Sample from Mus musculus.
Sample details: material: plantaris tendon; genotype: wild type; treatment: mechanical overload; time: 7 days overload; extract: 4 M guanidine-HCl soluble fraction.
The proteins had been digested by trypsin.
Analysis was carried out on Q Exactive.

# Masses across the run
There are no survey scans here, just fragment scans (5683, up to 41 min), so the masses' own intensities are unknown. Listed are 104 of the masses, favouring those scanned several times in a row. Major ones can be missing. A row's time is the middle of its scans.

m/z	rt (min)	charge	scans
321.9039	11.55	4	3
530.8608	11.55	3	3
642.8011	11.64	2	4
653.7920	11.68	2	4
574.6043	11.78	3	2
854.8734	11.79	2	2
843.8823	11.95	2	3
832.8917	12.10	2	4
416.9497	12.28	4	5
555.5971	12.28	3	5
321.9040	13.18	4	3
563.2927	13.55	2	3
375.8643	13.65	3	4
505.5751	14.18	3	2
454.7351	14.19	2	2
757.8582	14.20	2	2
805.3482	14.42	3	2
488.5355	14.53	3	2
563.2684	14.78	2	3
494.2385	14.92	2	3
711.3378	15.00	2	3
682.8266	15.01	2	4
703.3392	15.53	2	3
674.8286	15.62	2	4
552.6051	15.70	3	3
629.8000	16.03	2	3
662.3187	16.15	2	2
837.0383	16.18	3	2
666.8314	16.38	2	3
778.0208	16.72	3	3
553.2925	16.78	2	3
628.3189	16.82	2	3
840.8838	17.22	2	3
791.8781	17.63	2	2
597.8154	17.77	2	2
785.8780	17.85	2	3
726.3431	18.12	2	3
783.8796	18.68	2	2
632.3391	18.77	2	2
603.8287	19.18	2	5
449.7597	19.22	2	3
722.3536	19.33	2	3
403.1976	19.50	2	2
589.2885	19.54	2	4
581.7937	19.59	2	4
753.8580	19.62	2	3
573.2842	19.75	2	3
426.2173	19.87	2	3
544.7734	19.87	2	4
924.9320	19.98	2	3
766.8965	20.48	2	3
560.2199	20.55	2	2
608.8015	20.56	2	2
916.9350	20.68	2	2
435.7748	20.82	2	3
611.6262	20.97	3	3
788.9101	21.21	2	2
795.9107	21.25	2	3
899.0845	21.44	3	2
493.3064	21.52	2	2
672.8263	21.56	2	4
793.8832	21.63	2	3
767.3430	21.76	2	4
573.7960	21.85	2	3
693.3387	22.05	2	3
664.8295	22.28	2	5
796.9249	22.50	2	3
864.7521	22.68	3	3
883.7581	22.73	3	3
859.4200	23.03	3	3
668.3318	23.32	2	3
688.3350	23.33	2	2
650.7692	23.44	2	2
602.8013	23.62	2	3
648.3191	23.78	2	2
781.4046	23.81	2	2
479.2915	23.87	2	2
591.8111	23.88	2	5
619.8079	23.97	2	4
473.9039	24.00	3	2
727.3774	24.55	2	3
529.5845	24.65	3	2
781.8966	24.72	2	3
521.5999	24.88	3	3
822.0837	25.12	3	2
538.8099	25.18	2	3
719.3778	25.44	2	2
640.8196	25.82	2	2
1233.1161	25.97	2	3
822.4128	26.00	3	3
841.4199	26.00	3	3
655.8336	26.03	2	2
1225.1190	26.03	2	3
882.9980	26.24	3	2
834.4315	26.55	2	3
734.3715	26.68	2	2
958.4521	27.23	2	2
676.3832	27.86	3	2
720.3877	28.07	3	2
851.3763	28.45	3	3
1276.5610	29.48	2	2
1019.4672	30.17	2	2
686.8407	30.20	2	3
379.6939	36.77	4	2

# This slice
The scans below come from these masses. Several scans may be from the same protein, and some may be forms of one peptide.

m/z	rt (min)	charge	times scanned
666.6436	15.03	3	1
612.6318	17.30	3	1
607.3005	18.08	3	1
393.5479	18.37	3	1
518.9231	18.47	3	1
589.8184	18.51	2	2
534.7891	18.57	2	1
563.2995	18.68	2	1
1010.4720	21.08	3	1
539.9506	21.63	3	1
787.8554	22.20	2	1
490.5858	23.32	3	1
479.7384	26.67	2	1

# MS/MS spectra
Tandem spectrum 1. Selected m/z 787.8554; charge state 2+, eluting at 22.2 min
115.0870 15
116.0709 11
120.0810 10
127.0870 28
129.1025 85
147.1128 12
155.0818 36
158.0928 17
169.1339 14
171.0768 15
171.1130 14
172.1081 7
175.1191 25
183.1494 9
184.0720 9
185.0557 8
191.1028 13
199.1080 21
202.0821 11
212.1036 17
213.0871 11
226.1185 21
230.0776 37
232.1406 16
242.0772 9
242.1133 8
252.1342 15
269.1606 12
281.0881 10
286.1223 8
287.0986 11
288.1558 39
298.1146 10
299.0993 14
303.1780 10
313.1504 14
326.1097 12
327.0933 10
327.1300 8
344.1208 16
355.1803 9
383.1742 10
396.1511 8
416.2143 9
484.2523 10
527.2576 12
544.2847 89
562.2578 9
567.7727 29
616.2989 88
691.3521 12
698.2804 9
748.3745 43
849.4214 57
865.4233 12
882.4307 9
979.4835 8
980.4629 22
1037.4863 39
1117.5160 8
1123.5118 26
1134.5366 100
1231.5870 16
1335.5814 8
Ranking:
- [+57.0215]-GDGGPPGMTGFP[+15.9949]GAAGR (75%)
Source protein: Collagen alpha-2(I) chain (Col1a2, Q01149), if the peptide is right
Annotated peaks:
y1 175.1191
y2 232.1406
y3 303.1780
y6 544.2847
y7 691.3521
y8 748.3745
y9 849.4214
y10 980.4629
y11 1037.4863
y12 1134.5366
y12(2+) 567.7727
y13 1231.5870
y13(2+) 616.2989
b2 230.0776
b3 287.0986
b4 344.1208
y1-NH3 158.0928
y6-NH3 527.2576
y9-H2O(2+) 416.2143
y12-NH3 1117.5160
b4-H2O 326.1097
a2 202.0821
internal GP-CO 127.0870
internal GP 155.0818
internal P[+15.9949]G 171.0768
internal GGP 212.1036
internal P[+15.9949]GA 242.1133
internal GPP 252.1342
internal PGM 286.1223
internal P[+15.9949]GAA 313.1504
internal DGGP 327.1300
internal PPGM 383.1742
immonium F 120.0810

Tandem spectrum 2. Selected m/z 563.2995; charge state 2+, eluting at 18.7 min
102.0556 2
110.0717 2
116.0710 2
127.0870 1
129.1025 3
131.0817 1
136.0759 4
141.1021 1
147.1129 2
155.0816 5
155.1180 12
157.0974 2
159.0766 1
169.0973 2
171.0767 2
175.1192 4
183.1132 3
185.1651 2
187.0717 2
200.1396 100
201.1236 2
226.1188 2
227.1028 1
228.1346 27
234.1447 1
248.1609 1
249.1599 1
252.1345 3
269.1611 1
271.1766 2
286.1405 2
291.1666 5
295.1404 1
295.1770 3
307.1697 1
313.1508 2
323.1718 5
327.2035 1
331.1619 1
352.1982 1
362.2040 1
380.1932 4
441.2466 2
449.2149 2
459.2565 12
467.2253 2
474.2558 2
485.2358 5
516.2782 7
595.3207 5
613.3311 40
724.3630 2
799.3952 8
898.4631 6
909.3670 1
Ranking:
- [+57.0215]-GLVGEPGPAGSK (75%)
Source protein: Collagen alpha-2(I) chain (Col1a2, Q01149), if the peptide is right
Annotated peaks:
y1 147.1129
y2 234.1447
y3 291.1666
y4 362.2040
y5 459.2565
y6 516.2782
y7 613.3311
y7(2+) 307.1697
y9 799.3952
y10 898.4631
b2 228.1346
b3 327.2035
y1-H2O 129.1025
y5-H2O 441.2466
y7-H2O 595.3207
y8-H2O 724.3630
a2 200.1396
internal PG-CO 127.0870
internal PA-CO 141.1021
internal PG 155.0816
internal VG 157.0974
internal GE-CO 159.0766
internal PA 169.0973
internal GE 187.0717
internal GPA 226.1188
internal EP 227.1028
internal PGP 252.1345
internal VGE 286.1405
internal PAGS 313.1508
internal PGPA 323.1718
internal PGPAG 380.1932
internal PGPAGS 467.2253
immonium E 102.0556

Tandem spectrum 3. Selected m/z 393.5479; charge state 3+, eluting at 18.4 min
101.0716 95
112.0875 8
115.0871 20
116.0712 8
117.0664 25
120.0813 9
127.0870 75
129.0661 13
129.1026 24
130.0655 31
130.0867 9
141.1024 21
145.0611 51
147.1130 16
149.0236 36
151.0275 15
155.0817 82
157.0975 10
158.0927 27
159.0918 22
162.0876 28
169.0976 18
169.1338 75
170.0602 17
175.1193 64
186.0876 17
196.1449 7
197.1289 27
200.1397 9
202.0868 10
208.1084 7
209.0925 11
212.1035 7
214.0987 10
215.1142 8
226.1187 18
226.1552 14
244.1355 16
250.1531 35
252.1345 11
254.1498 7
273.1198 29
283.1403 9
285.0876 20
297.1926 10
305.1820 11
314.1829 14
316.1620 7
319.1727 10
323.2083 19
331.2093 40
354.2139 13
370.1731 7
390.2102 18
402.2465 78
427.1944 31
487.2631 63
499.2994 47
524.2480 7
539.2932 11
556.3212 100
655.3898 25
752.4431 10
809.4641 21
Ranking:
- SGQPGPVGPAGVR (99%)
Source protein: Collagen alpha-2(I) chain (Col1a2, Q01149)
Annotated peaks:
y1 175.1193
y3 331.2093
y4 402.2465
y5 499.2994
y5(2+) 250.1531
y6 556.3212
y7 655.3898
y8 752.4431
y9 809.4641
b2 145.0611
b3 273.1198
b4 370.1731
b5 427.1944
b6 524.2480
y1-NH3 158.0927
y3-NH3 314.1829
y6-NH3 539.2932
a2 117.0664
internal GPA 226.1187
internal PGP 252.1345
internal GPV 254.1498
internal GQP 283.1403
immonium Q 101.0716
immonium R-NH3 112.0875

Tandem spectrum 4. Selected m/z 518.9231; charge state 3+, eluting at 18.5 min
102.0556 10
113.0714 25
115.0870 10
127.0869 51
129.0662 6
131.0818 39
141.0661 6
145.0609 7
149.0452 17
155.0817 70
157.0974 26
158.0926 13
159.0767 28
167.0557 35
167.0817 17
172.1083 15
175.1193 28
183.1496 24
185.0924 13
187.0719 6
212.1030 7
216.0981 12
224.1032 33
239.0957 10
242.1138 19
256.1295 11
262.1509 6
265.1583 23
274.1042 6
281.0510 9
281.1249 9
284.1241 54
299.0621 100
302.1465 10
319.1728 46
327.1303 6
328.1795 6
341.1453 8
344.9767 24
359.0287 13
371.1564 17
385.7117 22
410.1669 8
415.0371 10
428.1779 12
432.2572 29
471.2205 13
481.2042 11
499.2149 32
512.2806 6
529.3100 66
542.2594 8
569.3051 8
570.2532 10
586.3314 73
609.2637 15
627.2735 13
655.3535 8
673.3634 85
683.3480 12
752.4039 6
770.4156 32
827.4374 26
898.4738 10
Ranking:
- GTPGESGAAGPSGPIGSR (98%)
Source protein: Collagen alpha-2(I) chain (Col1a2, Q01149)
Annotated peaks:
y1 175.1193
y2 262.1509
y3 319.1728
y4 432.2572
y5 529.3100
y5(2+) 265.1583
y6 586.3314
y7 673.3634
y8 770.4156
y8(2+) 385.7117
y9 827.4374
y10 898.4738
b2 159.0767
b3 256.1295
y1-NH3 158.0926
y3-NH3 302.1465
y5-NH3 512.2806
y6-NH3 569.3051
y7-H2O 655.3535
y7-H2O(2+) 328.1795
y8-H2O 752.4039
b2-H2O 141.0661
a2 131.0818
internal PG-CO 127.0869
internal GA 129.0662
internal SG 145.0609
internal PG 155.0817
internal PS-CO 157.0974
internal PS-H2O 167.0817
internal PS 185.0924
internal GE 187.0719
internal SGA 216.0981
internal GPS-H2O 224.1032
internal GPS 242.1138
internal GES 274.1042
internal PGE 284.1241
internal PGES 371.1564
internal PGESG 428.1779
internal PGESGA 499.2149
immonium E 102.0556

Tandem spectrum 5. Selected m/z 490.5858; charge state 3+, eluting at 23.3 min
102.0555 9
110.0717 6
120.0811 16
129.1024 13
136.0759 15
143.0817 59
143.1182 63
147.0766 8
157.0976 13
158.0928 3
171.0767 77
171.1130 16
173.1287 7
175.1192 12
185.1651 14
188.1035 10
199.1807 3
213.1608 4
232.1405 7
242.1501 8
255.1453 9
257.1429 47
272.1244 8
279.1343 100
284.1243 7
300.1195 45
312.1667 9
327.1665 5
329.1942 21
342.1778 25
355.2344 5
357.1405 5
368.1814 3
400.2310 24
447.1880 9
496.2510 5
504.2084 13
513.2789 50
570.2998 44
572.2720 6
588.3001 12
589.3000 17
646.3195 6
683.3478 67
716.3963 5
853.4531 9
Ranking:
- GLP[+15.9949]GEFGLP[+15.9949]GP[+15.9949]AGPR (70%)
Source protein: Collagen alpha-2(I) chain (Col1a2, Q01149), if the peptide is right
Annotated peaks:
y1 175.1192
y3 329.1942
y4 400.2310
y5 513.2789
y5(2+) 257.1429
y6 570.2998
y7 683.3478
y7(2+) 342.1778
y9 853.4531
b2 171.1130
y1-NH3 158.0928
y2-NH3 255.1453
y3-NH3 312.1667
y5-NH3 496.2510
a2 143.1182
internal P[+15.9949]G-CO 143.0817
internal P[+15.9949]G 171.0767
internal P[+15.9949]GP[+15.9949] 284.1243
internal P[+15.9949]GE 300.1195
internal P[+15.9949]GEF 447.1880
internal P[+15.9949]GEFG 504.2084
immonium E 102.0555
immonium F 120.0811

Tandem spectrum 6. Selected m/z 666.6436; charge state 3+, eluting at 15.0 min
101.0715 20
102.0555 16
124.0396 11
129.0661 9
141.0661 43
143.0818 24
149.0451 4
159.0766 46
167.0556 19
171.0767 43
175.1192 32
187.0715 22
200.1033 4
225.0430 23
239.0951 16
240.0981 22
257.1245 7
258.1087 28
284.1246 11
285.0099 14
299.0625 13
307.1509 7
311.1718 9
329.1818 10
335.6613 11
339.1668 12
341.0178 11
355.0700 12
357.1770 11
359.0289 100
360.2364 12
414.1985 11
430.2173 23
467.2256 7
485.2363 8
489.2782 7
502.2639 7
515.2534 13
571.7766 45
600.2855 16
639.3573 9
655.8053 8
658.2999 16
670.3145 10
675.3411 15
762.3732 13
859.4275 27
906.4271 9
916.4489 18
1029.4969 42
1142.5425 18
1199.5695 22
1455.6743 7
Ranking:
- GEP[+15.9949]GSVGAQGP[+15.9949]P[+15.9949]GPSGEEGKR (55%)
Source protein: Collagen alpha-2(I) chain (Col1a2, Q01149), if the peptide is right
Annotated peaks:
y1 175.1192
y3 360.2364
y4 489.2782
y6 675.3411
y7 762.3732
y8 859.4275
y8(2+) 430.2173
y9 916.4489
y10 1029.4969
y10(2+) 515.2534
y11 1142.5425
y11(2+) 571.7766
y12 1199.5695
y12(2+) 600.2855
y15 1455.6743
y19(2+) 906.4271
b2 187.0715
y13-NH3(2+) 655.8053
a2 159.0766
internal GA 129.0661
internal P[+15.9949]G-CO 143.0818
internal P[+15.9949]G 171.0767
internal AQ 200.1033
internal P[+15.9949]GS-H2O 240.0981
internal GAQ 257.1245
internal P[+15.9949]GS 258.1087
internal GP[+15.9949]P[+15.9949] 284.1246
internal P[+15.9949]GSV 357.1770
internal P[+15.9949]GSVG 414.1985
internal P[+15.9949]GSVGA 485.2363
immonium Q 101.0715
immonium E 102.0555

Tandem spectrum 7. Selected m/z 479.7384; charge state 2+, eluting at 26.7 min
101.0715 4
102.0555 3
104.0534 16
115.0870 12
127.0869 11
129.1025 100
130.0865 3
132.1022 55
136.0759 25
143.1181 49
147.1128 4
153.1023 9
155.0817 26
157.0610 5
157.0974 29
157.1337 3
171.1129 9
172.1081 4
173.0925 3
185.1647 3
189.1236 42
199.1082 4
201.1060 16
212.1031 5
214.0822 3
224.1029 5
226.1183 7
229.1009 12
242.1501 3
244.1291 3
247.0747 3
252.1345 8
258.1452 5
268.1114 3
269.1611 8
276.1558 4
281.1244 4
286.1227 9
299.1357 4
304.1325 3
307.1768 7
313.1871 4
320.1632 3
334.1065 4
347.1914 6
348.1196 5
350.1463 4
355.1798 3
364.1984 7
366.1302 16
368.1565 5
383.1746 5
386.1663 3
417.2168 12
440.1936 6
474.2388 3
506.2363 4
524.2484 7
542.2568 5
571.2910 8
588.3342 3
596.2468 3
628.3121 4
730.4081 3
Ranking:
- GVSSGPGPMGL (99%)
Source protein: Collagen alpha-2(I) chain (Col1a2, Q01149)
Annotated peaks:
y1 132.1022
y2 189.1236
y3 320.1632
y4 417.2168
y5 474.2388
y6 571.2910
y7 628.3121
b2 157.0974
b3 244.1291
b7 542.2568
y2-H2O 171.1129
b3-H2O 226.1183
b7-H2O 524.2484
a2 129.1025
internal GP-CO 127.0869
internal GP 155.0817
internal PM-CO 201.1060
internal GPG 212.1031
internal PM 229.1009
internal PGP 252.1345
internal GPM 286.1227
internal SGPG 299.1357
internal PGPM 383.1746
internal PGPMG 440.1936
immonium M 104.0534

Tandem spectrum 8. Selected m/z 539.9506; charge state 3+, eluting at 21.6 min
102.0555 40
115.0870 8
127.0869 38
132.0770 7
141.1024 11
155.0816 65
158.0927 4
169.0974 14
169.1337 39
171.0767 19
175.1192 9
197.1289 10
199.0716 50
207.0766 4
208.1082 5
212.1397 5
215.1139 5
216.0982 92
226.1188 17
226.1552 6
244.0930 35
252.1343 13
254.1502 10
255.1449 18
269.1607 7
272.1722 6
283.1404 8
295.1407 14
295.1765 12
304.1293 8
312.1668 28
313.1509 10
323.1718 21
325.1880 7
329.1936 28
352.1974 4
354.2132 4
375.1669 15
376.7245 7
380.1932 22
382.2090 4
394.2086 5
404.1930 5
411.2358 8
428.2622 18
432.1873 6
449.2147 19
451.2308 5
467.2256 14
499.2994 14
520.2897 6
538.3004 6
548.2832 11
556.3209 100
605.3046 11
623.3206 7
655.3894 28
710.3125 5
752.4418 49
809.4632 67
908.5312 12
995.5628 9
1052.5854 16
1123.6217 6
Ranking:
- [+57.0215]-GEPGPAGSVGPVGAVGPR (75%)
Source protein: Collagen alpha-2(I) chain (Col1a2, Q01149), if the peptide is right
Annotated peaks:
y1 175.1192
y2 272.1722
y3 329.1936
y4 428.2622
y5 499.2994
y6 556.3209
y7 655.3894
y8 752.4418
y8(2+) 376.7245
y9 809.4632
y10 908.5312
y11 995.5628
y12 1052.5854
y13 1123.6217
b2 244.0930
b8 710.3125
y1-NH3 158.0927
y2-NH3 255.1449
y3-NH3 312.1668
y4-NH3 411.2358
a2 216.0982
a3 313.1509
internal PG-CO 127.0869
internal PA-CO 141.1024
internal PG 155.0816
internal PA 169.0974
internal PV-CO 169.1337
internal PV 197.1289
internal GPA 226.1188
internal PGP 252.1343
internal VGP 254.1502
internal GPAG 283.1404
internal PGPA 323.1718
internal PVGA 325.1880
internal PGPAG 380.1932
internal PGPAGS 467.2256
immonium E 102.0555

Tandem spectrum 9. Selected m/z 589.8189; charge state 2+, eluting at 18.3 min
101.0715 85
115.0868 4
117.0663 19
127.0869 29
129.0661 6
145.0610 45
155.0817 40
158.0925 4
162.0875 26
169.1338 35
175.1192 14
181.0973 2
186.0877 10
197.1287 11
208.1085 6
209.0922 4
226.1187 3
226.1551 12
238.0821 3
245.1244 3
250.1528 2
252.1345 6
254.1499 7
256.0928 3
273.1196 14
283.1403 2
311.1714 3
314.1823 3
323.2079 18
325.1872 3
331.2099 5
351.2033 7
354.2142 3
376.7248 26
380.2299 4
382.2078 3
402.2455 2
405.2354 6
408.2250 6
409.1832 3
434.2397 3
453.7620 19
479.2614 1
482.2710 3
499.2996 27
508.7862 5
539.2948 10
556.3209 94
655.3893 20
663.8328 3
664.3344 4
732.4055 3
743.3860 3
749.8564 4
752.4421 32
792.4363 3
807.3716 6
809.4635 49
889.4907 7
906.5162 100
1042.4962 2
Same neutral mass as scan 3, in a different charge state and at about the same time. Shared peaks include scan 3's y1, y3, y4, y5, y6, y7, y8 and y9.
Ranking:
- SGQPGPVGPAGVR (99%)
Source protein: Collagen alpha-2(I) chain (Col1a2, Q01149)
Annotated peaks:
y1 175.1192
y3 331.2099
y4 402.2455
y5 499.2996
y6 556.3209
y7 655.3893
y8 752.4421
y8(2+) 376.7248
y9 809.4635
y9(2+) 405.2354
y10 906.5162
y10(2+) 453.7620
b2 145.0610
b3 273.1196
y1-NH3 158.0925
y3-NH3 314.1823
y5-NH3 482.2710
y6-NH3 539.2948
y9-NH3 792.4363
y10-NH3 889.4907
b3-NH3 256.0928
b5-H2O 409.1832
a2 117.0663
a3 245.1244
internal PG-CO 127.0869
internal AG 129.0661
internal PG 155.0817
internal PV-CO 169.1338
internal GQ 186.0877
internal PV 197.1287
internal QP 226.1187
internal PGP 252.1345
internal GPV 254.1499
internal GQP 283.1403
internal GPVG 311.1714
internal VGPA 325.1872
internal PGPV 351.2033
internal PGPVG 408.2250
internal PVGPAG 479.2614
immonium Q 101.0715

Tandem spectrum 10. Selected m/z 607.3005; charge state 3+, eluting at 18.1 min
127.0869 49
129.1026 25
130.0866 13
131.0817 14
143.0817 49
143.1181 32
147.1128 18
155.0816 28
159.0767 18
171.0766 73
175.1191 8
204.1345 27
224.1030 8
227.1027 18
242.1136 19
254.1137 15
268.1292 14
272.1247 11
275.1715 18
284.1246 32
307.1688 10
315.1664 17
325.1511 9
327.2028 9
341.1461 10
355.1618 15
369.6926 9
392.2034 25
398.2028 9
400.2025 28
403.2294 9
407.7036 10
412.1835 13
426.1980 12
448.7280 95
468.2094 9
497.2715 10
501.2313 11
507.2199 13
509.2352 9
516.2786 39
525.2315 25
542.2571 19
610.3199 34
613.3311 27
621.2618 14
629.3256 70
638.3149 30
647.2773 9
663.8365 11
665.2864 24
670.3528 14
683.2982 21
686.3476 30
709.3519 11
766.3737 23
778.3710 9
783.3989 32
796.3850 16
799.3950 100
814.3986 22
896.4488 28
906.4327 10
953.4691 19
Ranking:
- TGP[+15.9949]P[+15.9949]GPSGIAGPP[+15.9949]GP[+15.9949]P[+15.9949]GAAGK (25%)
- TGP[+15.9949]PGP[+15.9949]SGIAGPP[+15.9949]GP[+15.9949]P[+15.9949]GAAGK (15%)
- TGPP[+15.9949]GP[+15.9949]SGIAGPP[+15.9949]GP[+15.9949]P[+15.9949]GAAGK (10%)
- TGP[+15.9949]P[+15.9949]GPSGIAGP[+15.9949]P[+15.9949]GPP[+15.9949]GAAGK (10%)
Localization is not certain.
Source protein: Collagen alpha-2(I) chain (Col1a2, Q01149), if the peptide is right
Annotated peaks, taking the likeliest candidate:
y1 147.1128
y2 204.1345
y3 275.1715
y5 403.2294
y6 516.2786
y7 629.3256
y7(2+) 315.1664
y8 686.3476
y9 799.3950
y9(2+) 400.2025
y10 896.4488
y10(2+) 448.7280
y11 953.4691
b2 159.0767
b3 272.1247
b8 683.2982
b9 796.3850
y1-H2O 129.1026
y1-NH3 130.0866
y17-H2O(2+) 709.3519
y18-NH3(2+) 766.3737
b3-H2O 254.1137
b8-H2O 665.2864
b9-H2O 778.3710
b11-H2O 906.4327
a2 131.0817
internal GP-CO 127.0869
internal AA 143.0817
internal GP 155.0816
internal GP[+15.9949] 171.0766
internal GPS-H2O 224.1030
internal P[+15.9949]P[+15.9949] 227.1027
internal GPS 242.1136
internal P[+15.9949]GP 268.1292
internal GP[+15.9949]P[+15.9949] 284.1246
internal GPP[+15.9949]G 325.1511
internal GP[+15.9949]P[+15.9949]G 341.1461
internal P[+15.9949]GPS 355.1618
internal P[+15.9949]GPSG 412.1835
internal P[+15.9949]P[+15.9949]GAA 426.1980
internal P[+15.9949]P[+15.9949]GPS 468.2094
internal P[+15.9949]P[+15.9949]GPSG 525.2315

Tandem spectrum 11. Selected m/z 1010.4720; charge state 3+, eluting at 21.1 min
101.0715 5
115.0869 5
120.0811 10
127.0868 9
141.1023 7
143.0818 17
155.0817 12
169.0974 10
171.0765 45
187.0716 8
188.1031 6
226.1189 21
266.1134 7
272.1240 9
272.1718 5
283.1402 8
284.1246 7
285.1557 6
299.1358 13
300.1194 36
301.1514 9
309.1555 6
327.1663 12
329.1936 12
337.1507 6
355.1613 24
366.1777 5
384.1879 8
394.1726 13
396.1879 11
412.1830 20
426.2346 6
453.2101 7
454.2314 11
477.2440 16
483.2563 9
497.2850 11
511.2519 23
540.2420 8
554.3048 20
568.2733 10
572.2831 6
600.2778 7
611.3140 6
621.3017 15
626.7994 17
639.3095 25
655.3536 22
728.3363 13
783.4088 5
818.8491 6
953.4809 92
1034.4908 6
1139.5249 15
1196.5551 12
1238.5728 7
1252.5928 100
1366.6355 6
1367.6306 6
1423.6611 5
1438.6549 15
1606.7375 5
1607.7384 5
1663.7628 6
Ranking:
- GP[+15.9949]P[+15.9949]GAVGAP[+15.9949]GPQGFQGPAGEP[+15.9949]GEP[+15.9949]GQTGPAGPR (70%)
Source protein: Collagen alpha-2(I) chain (Col1a2, Q01149), if the peptide is right
Annotated peaks:
y2 272.1718
y3 329.1936
y5 497.2850
y6 554.3048
y7 655.3536
y8 783.4088
y10 953.4809
y10(2+) 477.2440
y13 1252.5928
y13(2+) 626.7994
y15 1438.6549
y17 1606.7375
y18 1663.7628
b2 171.0765
b3 284.1246
b5 412.1830
b6 511.2519
b7 568.2733
b8 639.3095
b12 1034.4908
b14 1238.5728
b15 1366.6355
b16 1423.6611
b3-H2O 266.1134
b5-H2O 394.1726
b8-H2O 621.3017
a2 143.0818
a5 384.1879
a6 483.2563
a8 611.3140
internal GP-CO 127.0868
internal PA-CO 141.1023
internal GP 155.0817
internal PA 169.0974
internal GE 187.0716
internal PQ 226.1189
internal GPQ 283.1402
internal GAVG 285.1557
internal P[+15.9949]GQ 299.1358
internal GEP[+15.9949] 300.1194
internal TGPA 327.1663
internal P[+15.9949]P[+15.9949]GA 355.1613
internal P[+15.9949]GPQ 396.1879
internal P[+15.9949]GPQG 453.2101
internal P[+15.9949]P[+15.9949]GAV 454.2314
internal P[+15.9949]GPQGF 600.2778
immonium Q 101.0715
immonium F 120.0811
b15+i 1367.6306
y17+i 1607.7384

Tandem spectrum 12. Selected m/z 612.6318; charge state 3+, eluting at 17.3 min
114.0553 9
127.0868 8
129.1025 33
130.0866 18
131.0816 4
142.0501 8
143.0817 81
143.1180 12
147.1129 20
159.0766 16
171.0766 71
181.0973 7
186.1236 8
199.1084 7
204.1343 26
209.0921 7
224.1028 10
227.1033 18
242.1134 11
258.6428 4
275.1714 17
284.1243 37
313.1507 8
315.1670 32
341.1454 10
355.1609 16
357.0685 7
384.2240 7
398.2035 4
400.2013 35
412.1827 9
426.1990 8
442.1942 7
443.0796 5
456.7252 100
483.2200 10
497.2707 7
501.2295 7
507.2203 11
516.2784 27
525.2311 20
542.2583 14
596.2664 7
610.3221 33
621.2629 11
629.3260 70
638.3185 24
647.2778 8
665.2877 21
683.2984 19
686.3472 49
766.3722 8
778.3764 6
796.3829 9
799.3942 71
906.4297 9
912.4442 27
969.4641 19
Ranking:
- TGPP[+15.9949]GP[+15.9949]SGIAGP[+15.9949]P[+15.9949]GP[+15.9949]P[+15.9949]GAAGK (35%)
- TGP[+15.9949]P[+15.9949]GPSGIAGP[+15.9949]P[+15.9949]GP[+15.9949]P[+15.9949]GAAGK (35%)
Localization is not certain.
Source protein: Collagen alpha-2(I) chain (Col1a2, Q01149), if the peptide is right
Annotated peaks, taking the likeliest candidate:
y1 147.1129
y2 204.1343
y3 275.1714
y6 516.2784
y6(2+) 258.6428
y7 629.3260
y7(2+) 315.1670
y8 686.3472
y9 799.3942
y9(2+) 400.2013
y10 912.4442
y10(2+) 456.7252
y11 969.4641
b2 159.0766
b5 426.1990
b8 683.2984
b9 796.3829
y1-H2O 129.1025
y1-NH3 130.0866
y2-H2O 186.1236
b8-H2O 665.2877
b9-H2O 778.3764
b11-H2O 906.4297
a2 131.0816
a5 398.2035
internal AA 143.0817
internal P[+15.9949]G 171.0766
internal P[+15.9949]P[+15.9949]-CO 199.1084
internal P[+15.9949]P[+15.9949] 227.1033
internal AGP[+15.9949] 242.1134
internal P[+15.9949]GP[+15.9949] 284.1243
internal P[+15.9949]GAA 313.1507
internal GP[+15.9949]P[+15.9949]G 341.1454
internal AGP[+15.9949]P[+15.9949] 355.1609
internal P[+15.9949]P[+15.9949]GAAG 483.2200
internal PP[+15.9949]GP[+15.9949]SG 525.2311

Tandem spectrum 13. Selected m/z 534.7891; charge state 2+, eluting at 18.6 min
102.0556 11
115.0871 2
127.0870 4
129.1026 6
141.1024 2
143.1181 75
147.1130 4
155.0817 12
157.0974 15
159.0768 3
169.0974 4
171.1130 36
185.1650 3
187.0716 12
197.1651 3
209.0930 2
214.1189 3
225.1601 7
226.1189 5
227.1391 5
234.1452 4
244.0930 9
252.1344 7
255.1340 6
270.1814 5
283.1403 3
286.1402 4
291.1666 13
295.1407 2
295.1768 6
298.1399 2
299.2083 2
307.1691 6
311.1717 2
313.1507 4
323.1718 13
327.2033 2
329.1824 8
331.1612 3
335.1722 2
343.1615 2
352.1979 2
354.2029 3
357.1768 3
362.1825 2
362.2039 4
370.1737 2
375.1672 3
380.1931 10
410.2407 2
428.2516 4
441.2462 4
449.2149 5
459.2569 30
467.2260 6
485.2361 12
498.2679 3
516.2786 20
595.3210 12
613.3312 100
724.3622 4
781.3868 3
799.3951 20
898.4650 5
Ranking:
- GLVGEPGPAGSK (99%)
Source protein: Collagen alpha-2(I) chain (Col1a2, Q01149)
Annotated peaks:
y1 147.1130
y2 234.1452
y3 291.1666
y4 362.2039
y5 459.2569
y6 516.2786
y7 613.3312
y7(2+) 307.1691
y9 799.3951
y10 898.4650
b2 171.1130
b3 270.1814
b4 327.2033
y1-H2O 129.1026
y5-H2O 441.2462
y6-H2O 498.2679
y7-H2O 595.3210
y8-H2O 724.3622
y9-H2O 781.3868
a2 143.1181
a4 299.2083
internal PG-CO 127.0870
internal PA-CO 141.1024
internal PG 155.0817
internal VG 157.0974
internal GE-CO 159.0768
internal PA 169.0974
internal GE 187.0716
internal GPA 226.1189
internal PGP 252.1344
internal GPAG 283.1403
internal VGE 286.1402
internal PAGS 313.1507
internal PGPA 323.1718
internal PGPAG 380.1931
internal PGPAGS 467.2260
immonium E 102.0556

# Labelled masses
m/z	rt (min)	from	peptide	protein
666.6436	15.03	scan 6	GEP[+15.9949]GSVGAQGP[+15.9949]P[+15.9949]GPSGEEGKR (uncertain)	Col1a2, if the peptide is right
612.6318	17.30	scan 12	TGPP[+15.9949]GP[+15.9949]SGIAGP[+15.9949]P[+15.9949]GP[+15.9949]P[+15.9949]GAAGK (only a guess)	Col1a2, if the peptide is right
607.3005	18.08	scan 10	TGP[+15.9949]P[+15.9949]GPSGIAGPP[+15.9949]GP[+15.9949]P[+15.9949]GAAGK (only a guess)	Col1a2, if the peptide is right
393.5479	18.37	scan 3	SGQPGPVGPAGVR	Col1a2
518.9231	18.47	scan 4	GTPGESGAAGPSGPIGSR	Col1a2
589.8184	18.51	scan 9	SGQPGPVGPAGVR	Col1a2
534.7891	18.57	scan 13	GLVGEPGPAGSK	Col1a2
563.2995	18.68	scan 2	[+57.0215]-GLVGEPGPAGSK (uncertain)	Col1a2, if the peptide is right
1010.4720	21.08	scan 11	GP[+15.9949]P[+15.9949]GAVGAP[+15.9949]GPQGFQGPAGEP[+15.9949]GEP[+15.9949]GQTGPAGPR (uncertain)	Col1a2, if the peptide is right
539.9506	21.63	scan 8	[+57.0215]-GEPGPAGSVGPVGAVGPR (uncertain)	Col1a2, if the peptide is right
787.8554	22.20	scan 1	[+57.0215]-GDGGPPGMTGFP[+15.9949]GAAGR (uncertain)	Col1a2, if the peptide is right
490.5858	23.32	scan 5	GLP[+15.9949]GEFGLP[+15.9949]GP[+15.9949]AGPR (uncertain)	Col1a2, if the peptide is right
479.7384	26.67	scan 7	GVSSGPGPMGL	Col1a2

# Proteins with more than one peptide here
- Scans 3, 4, 7, 9 and 13: 4 peptides of Collagen alpha-2(I) chain (Col1a2, Q01149). These scans cover residues 91-101, 349-360, 598-615 and 1074-1086 of its 1372 residues. Scans 1, 2, 5, 6, 8, 10, 11 and 12 may belong here too.